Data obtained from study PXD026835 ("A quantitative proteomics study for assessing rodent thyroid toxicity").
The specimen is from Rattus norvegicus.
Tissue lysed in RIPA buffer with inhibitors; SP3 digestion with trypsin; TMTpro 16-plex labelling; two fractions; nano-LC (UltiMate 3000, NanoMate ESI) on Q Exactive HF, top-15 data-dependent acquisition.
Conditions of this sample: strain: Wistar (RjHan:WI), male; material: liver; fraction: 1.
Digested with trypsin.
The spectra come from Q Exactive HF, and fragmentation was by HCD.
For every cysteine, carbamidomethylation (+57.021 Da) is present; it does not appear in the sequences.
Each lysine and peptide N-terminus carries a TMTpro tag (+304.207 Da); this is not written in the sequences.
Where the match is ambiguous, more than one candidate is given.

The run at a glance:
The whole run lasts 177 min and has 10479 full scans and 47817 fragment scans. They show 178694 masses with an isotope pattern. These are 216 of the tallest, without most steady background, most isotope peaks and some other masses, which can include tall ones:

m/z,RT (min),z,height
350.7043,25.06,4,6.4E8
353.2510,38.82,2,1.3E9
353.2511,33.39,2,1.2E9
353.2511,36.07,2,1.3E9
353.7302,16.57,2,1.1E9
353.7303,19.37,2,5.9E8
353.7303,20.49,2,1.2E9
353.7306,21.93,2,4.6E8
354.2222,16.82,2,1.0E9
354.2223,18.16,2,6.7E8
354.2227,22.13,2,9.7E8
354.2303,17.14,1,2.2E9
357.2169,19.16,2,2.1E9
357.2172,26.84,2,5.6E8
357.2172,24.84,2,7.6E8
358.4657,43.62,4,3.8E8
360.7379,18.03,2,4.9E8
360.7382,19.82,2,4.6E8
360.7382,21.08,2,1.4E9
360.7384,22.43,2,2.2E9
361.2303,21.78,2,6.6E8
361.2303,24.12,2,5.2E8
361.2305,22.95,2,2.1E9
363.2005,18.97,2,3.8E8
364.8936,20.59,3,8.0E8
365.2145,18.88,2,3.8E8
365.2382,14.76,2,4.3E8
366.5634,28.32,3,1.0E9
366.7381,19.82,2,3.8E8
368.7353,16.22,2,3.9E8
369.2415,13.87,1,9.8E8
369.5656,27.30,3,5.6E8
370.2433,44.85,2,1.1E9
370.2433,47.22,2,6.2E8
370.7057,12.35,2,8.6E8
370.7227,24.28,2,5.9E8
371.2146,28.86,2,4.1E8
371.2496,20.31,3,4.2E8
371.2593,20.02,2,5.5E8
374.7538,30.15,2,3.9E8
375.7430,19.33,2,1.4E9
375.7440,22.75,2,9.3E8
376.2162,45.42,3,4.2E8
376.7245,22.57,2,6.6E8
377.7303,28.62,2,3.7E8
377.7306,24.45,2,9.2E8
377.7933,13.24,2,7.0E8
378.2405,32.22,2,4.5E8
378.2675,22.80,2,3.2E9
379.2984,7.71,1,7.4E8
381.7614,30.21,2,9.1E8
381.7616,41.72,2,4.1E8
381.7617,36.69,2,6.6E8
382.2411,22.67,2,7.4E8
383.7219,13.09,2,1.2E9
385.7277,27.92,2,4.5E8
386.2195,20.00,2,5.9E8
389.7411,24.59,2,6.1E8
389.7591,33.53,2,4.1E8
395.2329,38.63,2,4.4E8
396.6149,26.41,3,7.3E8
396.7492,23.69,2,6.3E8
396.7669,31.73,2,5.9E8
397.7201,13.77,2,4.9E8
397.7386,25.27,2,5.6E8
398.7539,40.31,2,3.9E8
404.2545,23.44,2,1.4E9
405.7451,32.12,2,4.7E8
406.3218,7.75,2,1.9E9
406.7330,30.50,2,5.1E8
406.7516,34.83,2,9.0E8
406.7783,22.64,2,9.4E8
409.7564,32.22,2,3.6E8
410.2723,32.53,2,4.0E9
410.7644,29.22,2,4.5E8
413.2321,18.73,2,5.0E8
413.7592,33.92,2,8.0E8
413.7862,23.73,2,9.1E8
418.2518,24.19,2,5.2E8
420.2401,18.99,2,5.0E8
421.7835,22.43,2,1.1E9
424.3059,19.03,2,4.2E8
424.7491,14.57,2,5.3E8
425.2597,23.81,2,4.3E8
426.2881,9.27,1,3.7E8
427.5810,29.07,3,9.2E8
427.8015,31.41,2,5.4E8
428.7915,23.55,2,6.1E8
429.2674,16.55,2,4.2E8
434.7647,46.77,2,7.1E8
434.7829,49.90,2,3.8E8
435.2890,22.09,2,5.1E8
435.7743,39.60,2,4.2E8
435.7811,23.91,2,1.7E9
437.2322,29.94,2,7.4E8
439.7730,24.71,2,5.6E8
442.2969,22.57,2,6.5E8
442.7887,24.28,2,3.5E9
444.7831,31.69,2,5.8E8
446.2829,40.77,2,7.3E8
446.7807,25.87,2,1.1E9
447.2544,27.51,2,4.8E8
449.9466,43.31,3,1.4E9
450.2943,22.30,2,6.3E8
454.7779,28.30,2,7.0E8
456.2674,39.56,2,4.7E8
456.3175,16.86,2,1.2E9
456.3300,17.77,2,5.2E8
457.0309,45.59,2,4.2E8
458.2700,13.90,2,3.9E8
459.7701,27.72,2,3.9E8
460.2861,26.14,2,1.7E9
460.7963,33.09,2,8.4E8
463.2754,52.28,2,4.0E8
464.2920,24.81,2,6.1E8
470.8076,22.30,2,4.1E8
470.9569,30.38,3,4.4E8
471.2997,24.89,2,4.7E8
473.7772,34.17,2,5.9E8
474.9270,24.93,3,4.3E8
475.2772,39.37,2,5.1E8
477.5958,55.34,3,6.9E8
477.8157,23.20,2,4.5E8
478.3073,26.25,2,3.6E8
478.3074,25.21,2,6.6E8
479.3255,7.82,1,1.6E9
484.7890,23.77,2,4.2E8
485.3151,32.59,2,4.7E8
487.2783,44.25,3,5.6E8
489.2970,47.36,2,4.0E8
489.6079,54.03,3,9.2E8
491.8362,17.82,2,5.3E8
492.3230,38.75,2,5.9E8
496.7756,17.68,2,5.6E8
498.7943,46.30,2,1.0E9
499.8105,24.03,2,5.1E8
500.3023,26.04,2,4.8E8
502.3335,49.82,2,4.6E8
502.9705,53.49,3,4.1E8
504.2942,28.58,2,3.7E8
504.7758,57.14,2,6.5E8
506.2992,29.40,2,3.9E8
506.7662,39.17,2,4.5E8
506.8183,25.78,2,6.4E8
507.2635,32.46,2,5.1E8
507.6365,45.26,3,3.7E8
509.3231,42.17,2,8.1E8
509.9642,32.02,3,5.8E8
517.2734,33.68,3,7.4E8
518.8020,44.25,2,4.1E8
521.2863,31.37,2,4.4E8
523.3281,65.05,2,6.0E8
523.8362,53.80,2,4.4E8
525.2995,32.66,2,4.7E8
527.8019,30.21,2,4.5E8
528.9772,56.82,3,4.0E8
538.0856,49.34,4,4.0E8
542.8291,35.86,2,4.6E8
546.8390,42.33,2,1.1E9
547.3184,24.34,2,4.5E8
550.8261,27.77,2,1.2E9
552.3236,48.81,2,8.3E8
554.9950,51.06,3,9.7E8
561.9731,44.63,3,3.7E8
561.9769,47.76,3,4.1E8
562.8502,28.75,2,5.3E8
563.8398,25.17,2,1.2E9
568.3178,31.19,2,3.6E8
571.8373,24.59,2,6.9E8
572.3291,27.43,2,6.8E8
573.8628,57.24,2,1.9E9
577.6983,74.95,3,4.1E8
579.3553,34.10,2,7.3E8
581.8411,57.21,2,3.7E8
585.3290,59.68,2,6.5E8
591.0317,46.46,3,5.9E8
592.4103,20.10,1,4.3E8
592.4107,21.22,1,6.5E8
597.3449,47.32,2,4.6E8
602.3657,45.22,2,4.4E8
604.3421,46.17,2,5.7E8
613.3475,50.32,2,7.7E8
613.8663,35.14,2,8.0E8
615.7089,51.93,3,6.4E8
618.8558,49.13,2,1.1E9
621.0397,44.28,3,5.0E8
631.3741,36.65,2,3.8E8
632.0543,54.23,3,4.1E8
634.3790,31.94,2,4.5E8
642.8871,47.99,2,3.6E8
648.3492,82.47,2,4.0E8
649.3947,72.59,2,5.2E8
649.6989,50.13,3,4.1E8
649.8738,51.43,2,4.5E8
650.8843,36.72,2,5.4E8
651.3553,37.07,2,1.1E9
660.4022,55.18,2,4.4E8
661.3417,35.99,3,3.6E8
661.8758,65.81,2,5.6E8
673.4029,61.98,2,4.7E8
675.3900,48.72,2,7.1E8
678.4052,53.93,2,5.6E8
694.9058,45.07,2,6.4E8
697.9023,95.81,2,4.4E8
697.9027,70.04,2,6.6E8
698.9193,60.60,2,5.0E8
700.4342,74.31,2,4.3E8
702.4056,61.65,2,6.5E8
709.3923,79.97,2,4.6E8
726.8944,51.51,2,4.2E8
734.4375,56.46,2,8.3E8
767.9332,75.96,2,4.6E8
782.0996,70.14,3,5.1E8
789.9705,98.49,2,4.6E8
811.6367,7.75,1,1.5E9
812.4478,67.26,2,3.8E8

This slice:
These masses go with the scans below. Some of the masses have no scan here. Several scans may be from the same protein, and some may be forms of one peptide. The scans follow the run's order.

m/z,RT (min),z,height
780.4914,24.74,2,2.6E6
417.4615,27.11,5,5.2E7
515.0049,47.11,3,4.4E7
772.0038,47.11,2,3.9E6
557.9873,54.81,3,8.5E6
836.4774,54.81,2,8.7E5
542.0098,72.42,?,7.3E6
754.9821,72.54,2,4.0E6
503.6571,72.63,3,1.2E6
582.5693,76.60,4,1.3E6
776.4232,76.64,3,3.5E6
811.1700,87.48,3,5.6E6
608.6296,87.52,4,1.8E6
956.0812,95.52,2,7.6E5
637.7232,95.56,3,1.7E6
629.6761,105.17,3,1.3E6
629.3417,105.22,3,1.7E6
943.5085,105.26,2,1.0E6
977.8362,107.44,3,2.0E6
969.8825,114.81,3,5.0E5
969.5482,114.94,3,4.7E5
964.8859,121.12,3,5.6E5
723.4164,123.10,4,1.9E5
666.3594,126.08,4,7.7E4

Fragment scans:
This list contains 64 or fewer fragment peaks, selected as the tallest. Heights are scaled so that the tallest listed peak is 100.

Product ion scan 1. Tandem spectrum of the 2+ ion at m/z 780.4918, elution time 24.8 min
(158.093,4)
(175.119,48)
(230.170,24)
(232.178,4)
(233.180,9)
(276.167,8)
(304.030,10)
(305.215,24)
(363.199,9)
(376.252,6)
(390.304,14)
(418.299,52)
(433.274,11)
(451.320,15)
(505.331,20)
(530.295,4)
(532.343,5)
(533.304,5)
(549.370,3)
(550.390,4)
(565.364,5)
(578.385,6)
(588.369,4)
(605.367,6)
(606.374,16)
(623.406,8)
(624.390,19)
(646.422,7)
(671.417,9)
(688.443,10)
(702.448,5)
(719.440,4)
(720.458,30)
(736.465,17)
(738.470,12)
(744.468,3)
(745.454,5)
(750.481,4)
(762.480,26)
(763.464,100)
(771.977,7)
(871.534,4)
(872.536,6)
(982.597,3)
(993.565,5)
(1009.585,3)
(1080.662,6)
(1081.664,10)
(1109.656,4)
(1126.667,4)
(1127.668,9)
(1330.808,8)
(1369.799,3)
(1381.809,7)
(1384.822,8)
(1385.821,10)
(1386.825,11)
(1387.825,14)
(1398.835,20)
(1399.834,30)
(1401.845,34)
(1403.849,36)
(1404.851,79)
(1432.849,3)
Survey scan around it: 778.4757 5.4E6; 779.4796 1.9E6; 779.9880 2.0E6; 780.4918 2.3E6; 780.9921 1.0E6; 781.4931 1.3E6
First choice: QVRPSHVK isolated at M+1
Posterior probability: 85%
Ion assignments:
whole tag 305.215
b1 433.274
y1 451.320
b2 532.343
y2 550.390
b3-NH3 671.417
b3 688.443
y5 871.534
b5 872.536
b6 1009.585

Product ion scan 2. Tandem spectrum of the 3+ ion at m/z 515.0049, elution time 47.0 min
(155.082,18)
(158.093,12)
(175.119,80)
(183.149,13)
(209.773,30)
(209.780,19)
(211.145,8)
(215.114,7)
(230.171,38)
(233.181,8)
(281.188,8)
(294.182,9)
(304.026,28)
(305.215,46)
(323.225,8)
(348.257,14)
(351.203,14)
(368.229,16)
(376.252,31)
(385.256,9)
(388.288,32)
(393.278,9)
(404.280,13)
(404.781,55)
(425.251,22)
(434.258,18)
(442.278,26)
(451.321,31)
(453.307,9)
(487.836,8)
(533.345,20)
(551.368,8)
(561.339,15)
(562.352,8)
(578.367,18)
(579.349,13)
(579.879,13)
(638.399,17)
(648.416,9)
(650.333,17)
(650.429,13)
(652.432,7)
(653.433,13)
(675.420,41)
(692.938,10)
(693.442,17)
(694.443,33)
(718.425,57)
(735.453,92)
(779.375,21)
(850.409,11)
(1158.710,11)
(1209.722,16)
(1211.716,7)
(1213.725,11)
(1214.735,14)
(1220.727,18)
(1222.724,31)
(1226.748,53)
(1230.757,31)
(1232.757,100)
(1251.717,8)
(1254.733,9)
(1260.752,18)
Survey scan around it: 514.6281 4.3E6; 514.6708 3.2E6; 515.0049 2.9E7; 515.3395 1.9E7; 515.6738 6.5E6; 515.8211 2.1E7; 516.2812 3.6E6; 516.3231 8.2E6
First choice: AKPPVGPLR
Posterior probability: 99%
Ion assignments:
y1-NH3 158.093
y1 175.119
PPV internal 294.182
whole tag 305.215
a1 348.257
PPVG internal 351.203
y7^2 368.229
b1 376.252
y3 385.256
b2^2 404.781
y4-NH3 425.251
y4 442.278
b3^2 453.307
b5^2 551.368
PPVGPL internal 561.339
b6^2 579.879
y6 638.399
y7-NH3 718.425
y7 735.453

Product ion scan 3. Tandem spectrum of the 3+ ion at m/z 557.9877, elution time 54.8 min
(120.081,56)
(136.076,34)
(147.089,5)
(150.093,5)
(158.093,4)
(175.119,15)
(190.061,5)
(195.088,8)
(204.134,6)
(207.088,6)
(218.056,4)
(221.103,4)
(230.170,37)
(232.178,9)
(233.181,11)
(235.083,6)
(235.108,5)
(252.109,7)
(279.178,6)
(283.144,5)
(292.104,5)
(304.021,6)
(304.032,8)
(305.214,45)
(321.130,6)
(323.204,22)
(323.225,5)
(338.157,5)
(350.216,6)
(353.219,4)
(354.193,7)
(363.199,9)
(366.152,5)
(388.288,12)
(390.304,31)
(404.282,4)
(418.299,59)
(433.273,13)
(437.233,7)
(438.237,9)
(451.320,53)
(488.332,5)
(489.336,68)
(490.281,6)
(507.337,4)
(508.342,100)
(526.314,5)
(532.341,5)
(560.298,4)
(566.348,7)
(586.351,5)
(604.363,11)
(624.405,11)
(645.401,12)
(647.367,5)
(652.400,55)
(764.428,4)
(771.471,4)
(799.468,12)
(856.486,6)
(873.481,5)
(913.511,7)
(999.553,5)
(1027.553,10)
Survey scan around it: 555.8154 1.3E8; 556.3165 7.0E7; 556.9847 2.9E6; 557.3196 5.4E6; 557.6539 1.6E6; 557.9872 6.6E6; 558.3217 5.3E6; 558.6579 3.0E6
First choice: IAYFGGNHGK
Posterior probability: 99%
Ion assignments:
imm F 120.081
imm Y 136.076
HG internal 195.088
AY internal 235.108
NH internal 252.109
whole tag 305.214
y3^2 323.204
GGNH internal 366.152
a1 390.304
b1 418.299
y1 451.320
b2 489.336
y2 508.342
a3 624.405
y3 645.401
b3 652.400
a4 771.471
b4 799.468
b5 856.486
y6 873.481
b6 913.511
a7 999.553
b7 1027.553

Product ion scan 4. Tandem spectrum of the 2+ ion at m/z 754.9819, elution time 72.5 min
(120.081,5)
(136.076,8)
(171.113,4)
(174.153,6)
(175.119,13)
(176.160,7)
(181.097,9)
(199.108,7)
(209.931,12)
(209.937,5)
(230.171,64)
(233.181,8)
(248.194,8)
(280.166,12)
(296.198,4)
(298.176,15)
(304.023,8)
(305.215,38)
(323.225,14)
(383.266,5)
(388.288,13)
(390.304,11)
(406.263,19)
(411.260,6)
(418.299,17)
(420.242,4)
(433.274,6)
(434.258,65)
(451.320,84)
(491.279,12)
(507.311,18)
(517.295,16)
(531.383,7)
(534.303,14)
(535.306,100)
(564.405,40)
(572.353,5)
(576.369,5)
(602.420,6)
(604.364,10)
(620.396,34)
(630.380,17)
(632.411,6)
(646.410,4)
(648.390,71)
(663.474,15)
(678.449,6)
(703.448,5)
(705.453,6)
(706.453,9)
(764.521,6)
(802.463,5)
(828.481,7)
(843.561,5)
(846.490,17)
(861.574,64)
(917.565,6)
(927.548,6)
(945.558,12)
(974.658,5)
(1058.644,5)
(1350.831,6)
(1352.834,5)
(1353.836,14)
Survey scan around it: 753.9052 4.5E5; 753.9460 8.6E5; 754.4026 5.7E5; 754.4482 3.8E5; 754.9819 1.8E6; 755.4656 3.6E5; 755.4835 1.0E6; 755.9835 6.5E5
First choice: ETLPTVLK
Posterior probability: 99%
Ion assignments:
PT-CO internal 171.113
PT-H2O internal 181.097
PT internal 199.108
PTV-H2O internal 280.166
PTV internal 298.176
whole tag 305.215
a1 406.263
LPTV internal 411.260
b1 434.258
y1 451.320
a2 507.311
b2-H2O 517.295
b2 535.306
y2 564.405
a3 620.396
b3-H2O 630.380
b3 648.390
y3 663.474
y4 764.521
b5-H2O 828.481
y5-H2O 843.561
b5 846.490
y5 861.574
a6 917.565
b6-H2O 927.548
b6 945.558
y6 974.658
b7 1058.644

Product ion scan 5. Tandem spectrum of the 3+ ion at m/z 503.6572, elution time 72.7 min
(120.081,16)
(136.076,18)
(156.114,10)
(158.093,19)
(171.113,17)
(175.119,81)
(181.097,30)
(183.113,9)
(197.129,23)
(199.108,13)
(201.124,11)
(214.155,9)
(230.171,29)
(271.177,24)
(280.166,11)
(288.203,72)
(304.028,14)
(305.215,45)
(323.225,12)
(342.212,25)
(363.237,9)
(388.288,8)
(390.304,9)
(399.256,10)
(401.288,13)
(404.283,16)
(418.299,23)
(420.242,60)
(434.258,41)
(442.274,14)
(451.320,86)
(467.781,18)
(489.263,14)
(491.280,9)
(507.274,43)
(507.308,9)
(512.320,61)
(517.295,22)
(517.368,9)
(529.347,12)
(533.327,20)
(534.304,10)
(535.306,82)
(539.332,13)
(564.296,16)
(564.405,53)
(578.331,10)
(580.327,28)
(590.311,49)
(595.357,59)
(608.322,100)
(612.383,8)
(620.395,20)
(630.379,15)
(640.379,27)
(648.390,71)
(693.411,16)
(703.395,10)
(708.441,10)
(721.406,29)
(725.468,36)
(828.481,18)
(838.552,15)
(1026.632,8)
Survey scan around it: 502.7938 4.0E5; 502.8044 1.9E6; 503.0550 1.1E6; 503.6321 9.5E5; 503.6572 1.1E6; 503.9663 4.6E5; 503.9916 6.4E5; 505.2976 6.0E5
Same neutral mass as scan 4, in a different charge state and at about the same time. Shared peaks include that scan's b1, b2, b3, y1 and y2.
First choice: ETLPTVLK
Posterior probability: 98%
Ion assignments:
whole tag 305.215
b1 434.258
y1 451.320
a2 507.308
b2-H2O 517.295
y7-H2O^2 529.347
b2 535.306
y2 564.405
a3 620.395
b3-H2O 630.379
b3 648.390
b5-H2O 828.481

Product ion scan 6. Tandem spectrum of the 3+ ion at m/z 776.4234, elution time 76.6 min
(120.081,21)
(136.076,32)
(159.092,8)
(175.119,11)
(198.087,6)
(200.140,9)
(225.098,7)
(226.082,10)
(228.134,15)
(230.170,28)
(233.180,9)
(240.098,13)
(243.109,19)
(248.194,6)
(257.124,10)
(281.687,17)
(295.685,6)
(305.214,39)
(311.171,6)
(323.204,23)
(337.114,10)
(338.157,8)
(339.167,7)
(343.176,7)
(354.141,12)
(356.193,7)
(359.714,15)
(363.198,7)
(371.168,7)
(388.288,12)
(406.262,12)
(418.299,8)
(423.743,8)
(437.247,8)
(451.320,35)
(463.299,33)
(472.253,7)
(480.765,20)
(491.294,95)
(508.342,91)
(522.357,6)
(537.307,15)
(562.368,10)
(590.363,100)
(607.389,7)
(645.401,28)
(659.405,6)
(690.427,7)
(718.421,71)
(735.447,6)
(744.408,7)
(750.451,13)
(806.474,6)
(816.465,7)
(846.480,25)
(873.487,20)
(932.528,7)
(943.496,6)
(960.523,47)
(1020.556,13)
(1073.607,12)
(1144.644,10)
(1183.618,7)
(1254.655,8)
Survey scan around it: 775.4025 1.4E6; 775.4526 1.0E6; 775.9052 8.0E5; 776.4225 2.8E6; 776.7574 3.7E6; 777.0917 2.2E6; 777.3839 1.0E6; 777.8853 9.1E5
Against scan 3, the neutral mass is about 655.31 Da heavier. Shared peaks include that scan's y1, y2, y3, y3^2 and y6. Moved by the same mass: scan 3's b1 to 1073.607 (b6 here), b2 to 1144.644 (b7 here).
First choice: WVQQNIAYFGGNHGK
Posterior probability: 99%
Ion assignments:
imm F 120.081
imm Y 136.076
imm W 159.092
VQ-CO internal 200.140
VQ internal 228.134
QN internal 243.109
QQ internal 257.124
whole tag 305.214
y3^2 323.204
VQQ internal 356.193
QQN internal 371.168
y6^2 437.247
y1 451.320
a1 463.299
b1 491.294
y2 508.342
a2 562.368
b2 590.363
y3 645.401
a3 690.427
b3 718.421
y5 816.465
b4 846.480
y6 873.487
a5 932.528
b5-NH3 943.496
b5 960.523
y7 1020.556
b6 1073.607
b7 1144.644
y8 1183.618
y9 1254.655

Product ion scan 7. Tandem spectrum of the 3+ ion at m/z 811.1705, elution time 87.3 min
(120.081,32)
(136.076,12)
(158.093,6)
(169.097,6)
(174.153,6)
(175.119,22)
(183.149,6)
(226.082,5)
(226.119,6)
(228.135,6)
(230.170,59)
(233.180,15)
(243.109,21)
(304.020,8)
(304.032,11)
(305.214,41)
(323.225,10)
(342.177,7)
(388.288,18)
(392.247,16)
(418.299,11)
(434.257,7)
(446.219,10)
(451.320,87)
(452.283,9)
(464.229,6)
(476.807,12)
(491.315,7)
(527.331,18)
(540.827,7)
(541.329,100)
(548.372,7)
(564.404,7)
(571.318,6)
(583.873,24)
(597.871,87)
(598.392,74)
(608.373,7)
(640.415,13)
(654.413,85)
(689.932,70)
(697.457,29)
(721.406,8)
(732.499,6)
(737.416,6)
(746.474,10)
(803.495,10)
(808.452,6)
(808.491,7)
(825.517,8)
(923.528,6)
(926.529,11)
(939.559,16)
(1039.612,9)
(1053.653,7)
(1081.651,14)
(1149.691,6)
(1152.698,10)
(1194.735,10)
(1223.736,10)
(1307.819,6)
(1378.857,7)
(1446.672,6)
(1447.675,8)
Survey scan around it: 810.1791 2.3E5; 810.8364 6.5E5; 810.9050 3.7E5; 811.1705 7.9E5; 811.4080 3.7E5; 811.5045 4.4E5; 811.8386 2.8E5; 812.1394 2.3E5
First choice: SKQEILAINQVFK isolated at M+1
Posterior probability: 99%
Ion assignments:
imm F 120.081
IN internal 228.135
NQ internal 243.109
whole tag 305.214
NQV internal 342.177
b1 392.247
y1 451.320
b3^2 476.807
b4^2 541.329
b5^2 597.871
y2 598.392
b6^2 654.413
b7^2 689.932
y3 697.457
b8^2 746.474
b9^2 803.495
y4-NH3 808.491
y4 825.517
y5 939.559
a4 1053.653
b4 1081.651
b5 1194.735
b6 1307.819
b7 1378.857

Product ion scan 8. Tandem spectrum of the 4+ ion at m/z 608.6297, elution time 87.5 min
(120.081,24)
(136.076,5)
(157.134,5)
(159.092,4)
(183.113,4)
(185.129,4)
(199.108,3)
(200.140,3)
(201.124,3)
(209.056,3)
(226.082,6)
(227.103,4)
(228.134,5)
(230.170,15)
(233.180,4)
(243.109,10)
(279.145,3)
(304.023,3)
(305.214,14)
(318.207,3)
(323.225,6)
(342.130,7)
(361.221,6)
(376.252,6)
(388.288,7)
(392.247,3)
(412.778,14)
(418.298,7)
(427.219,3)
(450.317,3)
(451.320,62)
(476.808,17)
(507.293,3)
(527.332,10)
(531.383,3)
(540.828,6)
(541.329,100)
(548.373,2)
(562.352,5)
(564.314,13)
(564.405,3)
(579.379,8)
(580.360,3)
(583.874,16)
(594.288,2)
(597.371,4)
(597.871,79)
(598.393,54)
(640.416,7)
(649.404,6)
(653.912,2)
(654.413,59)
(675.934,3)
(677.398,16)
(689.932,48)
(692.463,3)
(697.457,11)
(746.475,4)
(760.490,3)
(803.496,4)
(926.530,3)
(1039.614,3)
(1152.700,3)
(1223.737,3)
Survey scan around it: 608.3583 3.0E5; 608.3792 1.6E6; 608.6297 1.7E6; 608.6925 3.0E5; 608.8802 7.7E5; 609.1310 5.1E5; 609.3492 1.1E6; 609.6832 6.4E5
First choice: SKQEILAINQVFK isolated at M+1
Posterior probability: 99%
Ion assignments:
imm F 120.081
LA-CO internal 157.134
LA internal 185.129
IN-CO internal 200.140
IN internal 228.134
NQ internal 243.109
whole tag 305.214
b1 392.247
b2^2 412.778
y1 451.320
b3^2 476.808
b4^2 541.329
b5^2 597.871
y2 598.393
b6^2 654.413
b7^2 689.932
y3 697.457
b8^2 746.475
b9^2 803.496

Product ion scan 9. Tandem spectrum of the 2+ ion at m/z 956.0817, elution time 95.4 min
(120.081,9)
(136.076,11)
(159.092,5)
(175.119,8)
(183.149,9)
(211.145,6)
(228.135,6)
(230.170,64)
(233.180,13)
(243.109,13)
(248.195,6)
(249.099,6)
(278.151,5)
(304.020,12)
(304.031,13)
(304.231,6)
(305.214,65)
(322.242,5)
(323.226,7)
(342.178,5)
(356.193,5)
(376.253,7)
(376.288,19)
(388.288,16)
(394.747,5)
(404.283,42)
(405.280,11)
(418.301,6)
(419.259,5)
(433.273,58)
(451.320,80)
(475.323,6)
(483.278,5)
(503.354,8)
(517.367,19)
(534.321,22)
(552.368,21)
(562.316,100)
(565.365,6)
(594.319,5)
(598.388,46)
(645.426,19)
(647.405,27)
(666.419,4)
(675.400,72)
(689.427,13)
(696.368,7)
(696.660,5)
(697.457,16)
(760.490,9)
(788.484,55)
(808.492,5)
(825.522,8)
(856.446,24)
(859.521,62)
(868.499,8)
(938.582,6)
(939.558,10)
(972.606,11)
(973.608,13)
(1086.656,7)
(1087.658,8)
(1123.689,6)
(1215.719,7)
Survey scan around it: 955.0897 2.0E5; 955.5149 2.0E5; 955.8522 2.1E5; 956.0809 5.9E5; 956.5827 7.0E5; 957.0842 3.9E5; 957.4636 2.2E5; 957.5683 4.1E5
First choice: QEILAINQVFK
Posterior probability: 99%
Ion assignments:
imm F 120.081
IN internal 228.135
NQ internal 243.109
whole tag 305.214
NQV internal 342.178
INQ internal 356.193
a1 405.280
b1 433.273
y1 451.320
a2 534.321
b2 562.316
y2 598.388
a3 647.405
b3 675.400
y3 697.457
a4 760.490
b4 788.484
y4-NH3 808.492
y4 825.522
b5 859.521
y5 939.558
b6 972.606
b6 13C 973.608
b7 1086.656
b7 13C 1087.658
y7 1123.689

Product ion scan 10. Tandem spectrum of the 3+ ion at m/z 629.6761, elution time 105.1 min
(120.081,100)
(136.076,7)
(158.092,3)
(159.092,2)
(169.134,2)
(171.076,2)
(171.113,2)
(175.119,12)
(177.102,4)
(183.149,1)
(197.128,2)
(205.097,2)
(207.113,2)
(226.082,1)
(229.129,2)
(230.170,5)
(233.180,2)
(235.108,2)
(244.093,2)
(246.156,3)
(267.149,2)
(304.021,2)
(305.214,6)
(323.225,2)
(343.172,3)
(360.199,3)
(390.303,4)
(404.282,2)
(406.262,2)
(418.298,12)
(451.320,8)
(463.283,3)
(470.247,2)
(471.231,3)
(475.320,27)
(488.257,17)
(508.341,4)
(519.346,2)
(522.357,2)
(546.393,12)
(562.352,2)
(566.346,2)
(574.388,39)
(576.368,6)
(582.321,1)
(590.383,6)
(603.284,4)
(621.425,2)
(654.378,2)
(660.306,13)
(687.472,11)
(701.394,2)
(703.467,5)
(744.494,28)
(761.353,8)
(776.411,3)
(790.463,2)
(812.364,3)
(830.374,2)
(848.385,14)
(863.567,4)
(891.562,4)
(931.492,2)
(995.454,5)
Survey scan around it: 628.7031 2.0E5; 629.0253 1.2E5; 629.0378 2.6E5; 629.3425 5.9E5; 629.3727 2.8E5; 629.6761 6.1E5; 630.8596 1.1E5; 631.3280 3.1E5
First choice: LGVLGFFSTGDQNAR isolated at M+1
Posterior probability: 99%
Ion assignments:
imm F 120.081
y1-NH3 158.092
LG internal 171.113
y1 175.119
GF-CO internal 177.102
GF internal 205.097
FS-CO internal 207.113
y2-NH3 229.129
FS internal 235.108
DQ internal 244.093
y2 246.156
whole tag 305.214
y3-NH3 343.172
y3 360.199
a1 390.303
b1 418.298
y4-H2O 470.247
y4-NH3 471.231
b2 475.320
y4 488.257
a3 546.393
b3 574.388
y5 603.284
y6 660.306
b4 687.472
b5 744.494
y7 761.353
y8-H2O 830.374
y8 848.385
a6 863.567
b6 891.562
y9 995.454

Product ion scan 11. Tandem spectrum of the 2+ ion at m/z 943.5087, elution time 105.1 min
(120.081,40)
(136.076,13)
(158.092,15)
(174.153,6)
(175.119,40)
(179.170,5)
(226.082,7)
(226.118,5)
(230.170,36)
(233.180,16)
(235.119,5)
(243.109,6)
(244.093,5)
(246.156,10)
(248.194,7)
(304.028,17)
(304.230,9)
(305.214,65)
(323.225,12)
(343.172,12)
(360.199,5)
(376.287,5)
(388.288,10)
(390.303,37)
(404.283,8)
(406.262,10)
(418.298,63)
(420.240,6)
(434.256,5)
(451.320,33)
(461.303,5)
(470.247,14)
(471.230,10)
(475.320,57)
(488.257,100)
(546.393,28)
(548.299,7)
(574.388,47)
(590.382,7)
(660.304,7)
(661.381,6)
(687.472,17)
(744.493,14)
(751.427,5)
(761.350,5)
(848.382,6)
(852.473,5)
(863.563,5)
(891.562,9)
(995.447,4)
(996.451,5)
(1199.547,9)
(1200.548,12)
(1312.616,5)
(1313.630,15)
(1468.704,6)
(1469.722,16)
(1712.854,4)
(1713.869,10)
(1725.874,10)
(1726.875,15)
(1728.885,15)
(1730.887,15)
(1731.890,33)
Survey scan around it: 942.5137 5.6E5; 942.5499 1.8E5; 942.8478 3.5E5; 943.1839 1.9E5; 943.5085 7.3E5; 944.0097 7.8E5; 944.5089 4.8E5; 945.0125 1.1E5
First choice: LGVLGFFSTGDQNAR
Posterior probability: 99%
Ion assignments:
imm F 120.081
y1-NH3 158.092
y1 175.119
QN internal 243.109
DQ internal 244.093
y2 246.156
whole tag 305.214
y3-NH3 343.172
y3 360.199
a1 390.303
b1 418.298
y4-H2O 470.247
y4-NH3 471.230
b2 475.320
y4 488.257
a3 546.393
b3 574.388
y6 660.304
b4 687.472
b5 744.493
y7 761.350
y8 848.382
a6 863.563
b6 891.562
y9 995.447
y9 13C 996.451
y11 1199.547
y11 13C 1200.548
y12 1312.616
y14 1468.704

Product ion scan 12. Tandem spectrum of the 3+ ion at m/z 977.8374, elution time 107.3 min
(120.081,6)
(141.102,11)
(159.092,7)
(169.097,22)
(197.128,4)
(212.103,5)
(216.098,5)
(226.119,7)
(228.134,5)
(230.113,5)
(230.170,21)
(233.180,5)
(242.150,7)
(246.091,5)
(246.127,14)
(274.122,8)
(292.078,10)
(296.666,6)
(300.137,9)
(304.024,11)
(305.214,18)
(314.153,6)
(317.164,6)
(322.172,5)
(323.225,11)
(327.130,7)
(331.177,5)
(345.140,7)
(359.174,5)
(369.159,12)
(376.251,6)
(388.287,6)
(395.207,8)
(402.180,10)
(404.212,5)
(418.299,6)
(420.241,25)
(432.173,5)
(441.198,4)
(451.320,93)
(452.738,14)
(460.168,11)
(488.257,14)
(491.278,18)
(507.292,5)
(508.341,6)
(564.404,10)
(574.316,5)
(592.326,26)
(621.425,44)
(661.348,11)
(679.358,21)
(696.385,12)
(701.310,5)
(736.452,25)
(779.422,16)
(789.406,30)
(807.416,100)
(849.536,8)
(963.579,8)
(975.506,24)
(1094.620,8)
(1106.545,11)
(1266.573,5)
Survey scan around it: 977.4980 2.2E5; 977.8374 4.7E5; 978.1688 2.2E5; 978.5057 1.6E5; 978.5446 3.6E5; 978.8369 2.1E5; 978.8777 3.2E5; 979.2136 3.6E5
First choice: DATSQPAMCLQTDIMNLDGIK isolated at M+1
Posterior probability: 99%
Ion assignments:
PA-CO internal 141.102
PA internal 169.097
QT-H2O internal 212.103
SQ internal 216.098
QP internal 226.119
NL internal 228.134
QT internal 230.113
LQ internal 242.150
MN internal 246.091
CL-CO internal 246.127
CL internal 274.122
MC internal 292.078
PAM internal 300.137
whole tag 305.214
QTD-H2O internal 327.130
QTD internal 345.140
IMN internal 359.174
CLQ internal 402.180
b1 420.241
y1 451.320
PAMC internal 460.168
b2 491.278
y2 564.404
b3-H2O 574.316
b3 592.326
y3 621.425
b4-H2O 661.348
b4 679.358
PAMCLQ internal 701.310
y4 736.452
a5 779.422
b5-H2O 789.406
b5 807.416
y5 849.536
y6 963.579
b7 975.506
y7 1094.620
b8 1106.545
b9 1266.573

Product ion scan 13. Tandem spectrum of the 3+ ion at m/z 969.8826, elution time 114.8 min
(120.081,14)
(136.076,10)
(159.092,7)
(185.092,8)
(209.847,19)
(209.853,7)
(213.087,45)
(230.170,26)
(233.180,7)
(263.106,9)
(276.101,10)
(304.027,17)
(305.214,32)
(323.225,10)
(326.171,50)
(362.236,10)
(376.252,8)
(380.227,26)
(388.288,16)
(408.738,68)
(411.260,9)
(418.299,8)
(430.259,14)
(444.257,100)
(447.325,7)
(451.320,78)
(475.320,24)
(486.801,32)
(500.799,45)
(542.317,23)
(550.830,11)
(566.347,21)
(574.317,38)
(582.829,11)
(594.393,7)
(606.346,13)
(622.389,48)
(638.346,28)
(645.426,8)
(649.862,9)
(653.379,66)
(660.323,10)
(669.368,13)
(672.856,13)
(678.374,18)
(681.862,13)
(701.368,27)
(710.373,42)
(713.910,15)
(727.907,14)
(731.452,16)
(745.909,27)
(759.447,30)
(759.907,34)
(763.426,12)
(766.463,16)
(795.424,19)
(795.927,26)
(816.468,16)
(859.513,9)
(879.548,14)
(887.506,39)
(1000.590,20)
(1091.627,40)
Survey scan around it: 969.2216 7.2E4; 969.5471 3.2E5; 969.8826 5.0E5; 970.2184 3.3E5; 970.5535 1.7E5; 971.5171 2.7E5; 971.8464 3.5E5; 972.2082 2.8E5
First choice: GLFHGAIM(+15.99)QSGVALLPDLISDK isolated at M+1
Posterior probability: 99%
Ion assignments:
imm F 120.081
PD-CO internal 185.092
PD internal 213.087
M(+15.99)Q internal 276.101
whole tag 305.214
LPD internal 326.171
b1 362.236
b4^2 380.227
b5^2 408.738
b6^2 444.257
a2 447.325
y1 451.320
b2 475.320
b7^2 500.799
y2 566.347
b8^2 574.317
a3 594.393
b3 622.389
b9^2 638.346
y3 653.379
b10-H2O^2 672.856
b10^2 681.862
b11-H2O^2 701.368
b11^2 710.373
a4 731.452
b4 759.447
b12^2 759.907
y4 766.463
b13^2 795.424
b13^2 13C 795.927
b5 816.468
a6 859.513
y5 879.548
b6 887.506
b7 1000.590
y7 1091.627

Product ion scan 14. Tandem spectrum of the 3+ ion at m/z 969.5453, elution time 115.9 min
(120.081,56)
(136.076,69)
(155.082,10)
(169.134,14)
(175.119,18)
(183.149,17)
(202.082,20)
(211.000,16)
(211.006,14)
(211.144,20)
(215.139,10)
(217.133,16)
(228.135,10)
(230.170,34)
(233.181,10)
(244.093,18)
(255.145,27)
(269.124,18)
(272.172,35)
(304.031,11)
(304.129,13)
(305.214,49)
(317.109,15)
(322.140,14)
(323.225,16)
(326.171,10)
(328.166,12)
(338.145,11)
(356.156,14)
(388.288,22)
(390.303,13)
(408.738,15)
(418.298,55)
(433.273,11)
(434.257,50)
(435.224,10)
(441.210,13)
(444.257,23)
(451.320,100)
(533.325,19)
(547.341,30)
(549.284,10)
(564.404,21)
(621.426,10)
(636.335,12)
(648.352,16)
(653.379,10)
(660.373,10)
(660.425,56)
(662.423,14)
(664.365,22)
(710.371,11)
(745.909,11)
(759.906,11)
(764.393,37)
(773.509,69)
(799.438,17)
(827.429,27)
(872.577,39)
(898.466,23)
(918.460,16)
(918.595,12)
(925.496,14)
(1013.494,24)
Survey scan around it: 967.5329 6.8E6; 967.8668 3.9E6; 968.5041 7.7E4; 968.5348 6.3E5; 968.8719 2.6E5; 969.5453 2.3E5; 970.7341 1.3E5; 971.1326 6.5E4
First choice: GLFHGAIM(+15.99)QSGVALLPDLISDK
Posterior probability: 55%
Other contenders: ELLLLGMGNELMRAELERITGSR isolated at M+1 (confidence 15%)
More than one sequence is compatible with the scan.
Ion assignments for the first candidate:
imm F 120.081
whole tag 305.214
b5^2 408.738
b6^2 444.257
y1 451.320
y3 653.379
b11^2 710.371
b12^2 759.906

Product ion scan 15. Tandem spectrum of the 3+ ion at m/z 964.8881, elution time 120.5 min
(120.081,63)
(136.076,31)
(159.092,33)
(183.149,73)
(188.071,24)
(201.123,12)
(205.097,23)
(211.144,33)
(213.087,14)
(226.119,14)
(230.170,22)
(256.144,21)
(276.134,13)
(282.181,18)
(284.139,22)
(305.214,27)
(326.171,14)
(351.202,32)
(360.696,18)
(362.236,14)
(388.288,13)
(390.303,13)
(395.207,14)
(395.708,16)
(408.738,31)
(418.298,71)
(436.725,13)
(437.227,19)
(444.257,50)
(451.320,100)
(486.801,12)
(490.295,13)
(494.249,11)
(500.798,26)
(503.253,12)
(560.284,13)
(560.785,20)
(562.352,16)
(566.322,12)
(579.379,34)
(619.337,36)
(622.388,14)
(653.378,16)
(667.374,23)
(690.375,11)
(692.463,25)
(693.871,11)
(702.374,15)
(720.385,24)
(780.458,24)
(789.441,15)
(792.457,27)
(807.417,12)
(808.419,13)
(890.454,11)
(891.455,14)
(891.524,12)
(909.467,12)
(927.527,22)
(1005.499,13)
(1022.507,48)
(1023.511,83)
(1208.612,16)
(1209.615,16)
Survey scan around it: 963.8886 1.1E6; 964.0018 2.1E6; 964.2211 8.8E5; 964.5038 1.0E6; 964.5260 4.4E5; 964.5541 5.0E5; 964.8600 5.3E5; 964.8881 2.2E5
First choice: GLFHGAIMQSGVALLPDLISDK isolated at M+2
Posterior probability: 65%
Ion assignments:
imm F 120.081
whole tag 305.214
LPD internal 326.171
b1 362.236
b5^2 408.738
b6^2 444.257
y1 451.320
b7^2 500.798
b8^2 566.322
b3 622.388
y3 653.378
b11^2 702.374

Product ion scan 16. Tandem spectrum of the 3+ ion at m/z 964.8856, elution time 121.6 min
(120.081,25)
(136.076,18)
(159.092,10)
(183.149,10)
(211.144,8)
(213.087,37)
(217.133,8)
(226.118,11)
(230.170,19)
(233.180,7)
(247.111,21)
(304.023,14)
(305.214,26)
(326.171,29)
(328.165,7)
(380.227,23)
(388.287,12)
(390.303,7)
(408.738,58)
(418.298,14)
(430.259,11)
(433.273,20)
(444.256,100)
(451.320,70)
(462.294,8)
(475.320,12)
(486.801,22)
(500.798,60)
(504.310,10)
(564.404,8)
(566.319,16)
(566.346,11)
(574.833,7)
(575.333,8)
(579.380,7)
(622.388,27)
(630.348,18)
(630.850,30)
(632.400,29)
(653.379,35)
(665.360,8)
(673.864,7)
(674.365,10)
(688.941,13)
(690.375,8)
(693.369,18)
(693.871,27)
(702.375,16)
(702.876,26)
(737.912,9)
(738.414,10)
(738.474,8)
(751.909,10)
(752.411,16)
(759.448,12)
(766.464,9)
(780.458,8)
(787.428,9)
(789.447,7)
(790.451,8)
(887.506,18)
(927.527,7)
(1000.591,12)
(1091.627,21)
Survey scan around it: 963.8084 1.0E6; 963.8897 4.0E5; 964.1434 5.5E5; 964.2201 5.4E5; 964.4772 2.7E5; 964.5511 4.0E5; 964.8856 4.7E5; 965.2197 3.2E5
First choice: GLFHGAIMQSGVALLPDLISDK isolated at M+2
Posterior probability: 99%
Ion assignments:
imm F 120.081
LP-CO internal 183.149
LP internal 211.144
PD internal 213.087
whole tag 305.214
LPD internal 326.171
b4^2 380.227
b5^2 408.738
b6^2 444.256
y1 451.320
b2 475.320
b7^2 500.798
b8^2 566.319
y2 566.346
b3 622.388
b9^2 630.348
b9^2 13C 630.850
y3 653.379
b10^2 673.864
b10^2 13C 674.365
b11-H2O^2 693.369
b11-H2O^2 13C 693.871
b11^2 702.375
b11^2 13C 702.876
b12^2 751.909
b12^2 13C 752.411
b4 759.448
y4 766.464
b13^2 787.428
b6 887.506
b7 1000.591
y7 1091.627

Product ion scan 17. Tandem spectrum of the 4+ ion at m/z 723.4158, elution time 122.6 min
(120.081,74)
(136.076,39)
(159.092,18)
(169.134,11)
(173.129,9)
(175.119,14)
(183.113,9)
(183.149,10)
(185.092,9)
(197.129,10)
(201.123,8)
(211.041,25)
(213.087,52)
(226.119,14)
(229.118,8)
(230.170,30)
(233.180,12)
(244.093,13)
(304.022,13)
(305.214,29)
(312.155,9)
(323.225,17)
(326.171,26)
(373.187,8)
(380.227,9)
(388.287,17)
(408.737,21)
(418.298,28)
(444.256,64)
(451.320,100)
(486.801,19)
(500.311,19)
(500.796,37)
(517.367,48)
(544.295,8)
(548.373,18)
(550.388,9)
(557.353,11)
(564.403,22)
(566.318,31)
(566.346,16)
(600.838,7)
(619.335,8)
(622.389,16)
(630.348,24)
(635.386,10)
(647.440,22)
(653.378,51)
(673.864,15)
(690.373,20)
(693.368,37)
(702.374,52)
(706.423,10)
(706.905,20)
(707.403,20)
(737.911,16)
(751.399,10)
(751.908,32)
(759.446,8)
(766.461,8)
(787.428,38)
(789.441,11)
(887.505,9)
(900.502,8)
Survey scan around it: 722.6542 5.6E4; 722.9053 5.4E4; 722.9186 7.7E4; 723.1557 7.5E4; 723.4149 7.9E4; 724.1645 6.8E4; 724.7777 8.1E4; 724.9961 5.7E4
First choice: GLFHGAIMQSGVALLPDLISDK
Posterior probability: 99%
Ion assignments:
imm F 120.081
IS-CO internal 173.129
IS-H2O internal 183.113
PD-CO internal 185.092
IS internal 201.123
PD internal 213.087
DL internal 229.118
whole tag 305.214
LPD internal 326.171
IMQ internal 373.187
b4^2 380.227
b5^2 408.737
b6^2 444.256
y1 451.320
b7^2 500.796
b8^2 566.318
y2 566.346
b3 622.389
b9^2 630.348
y3 653.378
b10^2 673.864
b11-H2O^2 693.368
b11^2 702.374
b12^2 751.908
b4 759.446
y4 766.461
b13^2 787.428
b6 887.505

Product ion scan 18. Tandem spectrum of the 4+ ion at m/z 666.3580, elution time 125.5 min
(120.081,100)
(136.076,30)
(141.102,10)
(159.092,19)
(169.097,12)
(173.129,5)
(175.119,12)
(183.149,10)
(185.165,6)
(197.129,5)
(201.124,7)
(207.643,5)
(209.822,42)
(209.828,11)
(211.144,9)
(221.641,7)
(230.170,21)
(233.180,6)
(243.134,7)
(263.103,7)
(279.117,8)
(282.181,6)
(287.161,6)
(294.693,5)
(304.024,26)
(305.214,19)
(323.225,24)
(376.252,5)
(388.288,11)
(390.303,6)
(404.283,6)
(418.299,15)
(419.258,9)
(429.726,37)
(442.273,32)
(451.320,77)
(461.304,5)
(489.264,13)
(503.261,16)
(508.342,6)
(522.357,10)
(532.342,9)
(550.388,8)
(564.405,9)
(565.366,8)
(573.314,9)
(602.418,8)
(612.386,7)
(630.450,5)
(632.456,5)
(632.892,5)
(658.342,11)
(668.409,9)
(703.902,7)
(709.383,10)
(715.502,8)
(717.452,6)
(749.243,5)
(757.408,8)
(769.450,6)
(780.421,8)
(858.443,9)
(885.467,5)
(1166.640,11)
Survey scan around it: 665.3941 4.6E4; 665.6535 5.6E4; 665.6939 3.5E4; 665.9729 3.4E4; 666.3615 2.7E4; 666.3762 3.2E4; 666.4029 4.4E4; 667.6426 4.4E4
First choice: HMLGDFMFVIPALQVAHFQR isolated at M+1
Posterior probability: 90%
Ion assignments:
imm F 120.081
y1 175.119
b1^2 221.641
IPA internal 282.181
b2^2 287.161
whole tag 305.214
b5^2 429.726
b1 442.273
b6^2 503.261
b2 573.314
y5 658.342
y6 757.408
b5 858.443
y7 885.467
y10 1166.640

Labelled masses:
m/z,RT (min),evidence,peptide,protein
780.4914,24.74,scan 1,QVRPSHVK isolated at M+1,Ces2a
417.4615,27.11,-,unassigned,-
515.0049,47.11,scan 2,AKPPVGPLR,Ces2a
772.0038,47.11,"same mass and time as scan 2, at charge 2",AKPPVGPLR,Ces2a
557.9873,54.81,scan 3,IAYFGGNHGK,Ces2a
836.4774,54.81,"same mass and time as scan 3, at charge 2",IAYFGGNHGK,Ces2a
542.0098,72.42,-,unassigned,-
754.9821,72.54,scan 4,ETLPTVLK,Ces2a
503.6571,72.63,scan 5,ETLPTVLK,Ces2a
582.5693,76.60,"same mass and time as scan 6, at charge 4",WVQQNIAYFGGNHGK,Ces2a
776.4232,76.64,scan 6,WVQQNIAYFGGNHGK,Ces2a
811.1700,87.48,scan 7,SKQEILAINQVFK isolated at M+1,Ces2a
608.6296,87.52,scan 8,SKQEILAINQVFK isolated at M+1,Ces2a
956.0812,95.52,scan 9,QEILAINQVFK,Ces2a
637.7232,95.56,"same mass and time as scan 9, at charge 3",QEILAINQVFK,Ces2a
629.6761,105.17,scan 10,LGVLGFFSTGDQNAR isolated at M+1,Ces2a
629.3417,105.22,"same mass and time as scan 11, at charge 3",LGVLGFFSTGDQNAR,Ces2a
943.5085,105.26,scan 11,LGVLGFFSTGDQNAR,Ces2a
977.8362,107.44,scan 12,DATSQPAMCLQTDIMNLDGIK isolated at M+1,Ces2a
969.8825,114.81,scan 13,GLFHGAIM(+15.99)QSGVALLPDLISDK isolated at M+1,Ces2a
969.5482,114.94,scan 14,GLFHGAIM(+15.99)QSGVALLPDLISDK (uncertain),"Ces2a, if the peptide is right"
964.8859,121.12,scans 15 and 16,GLFHGAIMQSGVALLPDLISDK isolated at M+2,Ces2a
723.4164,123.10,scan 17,GLFHGAIMQSGVALLPDLISDK,Ces2a
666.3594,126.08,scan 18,HMLGDFMFVIPALQVAHFQR isolated at M+1,Ces2a

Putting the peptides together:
- Scans 1, 2, 3, 4, 5, 6, 7, 8, 9, 10, 11, 12, 13, 16, 17 and 18: 11 peptides of Pyrethroid hydrolase Ces2a (Ces2a, Q8K3R0). These scans cover residues 64-72, 87-107, 178-192, 206-220, 244-265, 295-307, 365-372, 408-427 and 446-453 of its 558 residues. Scans 14 and 15 may belong here too.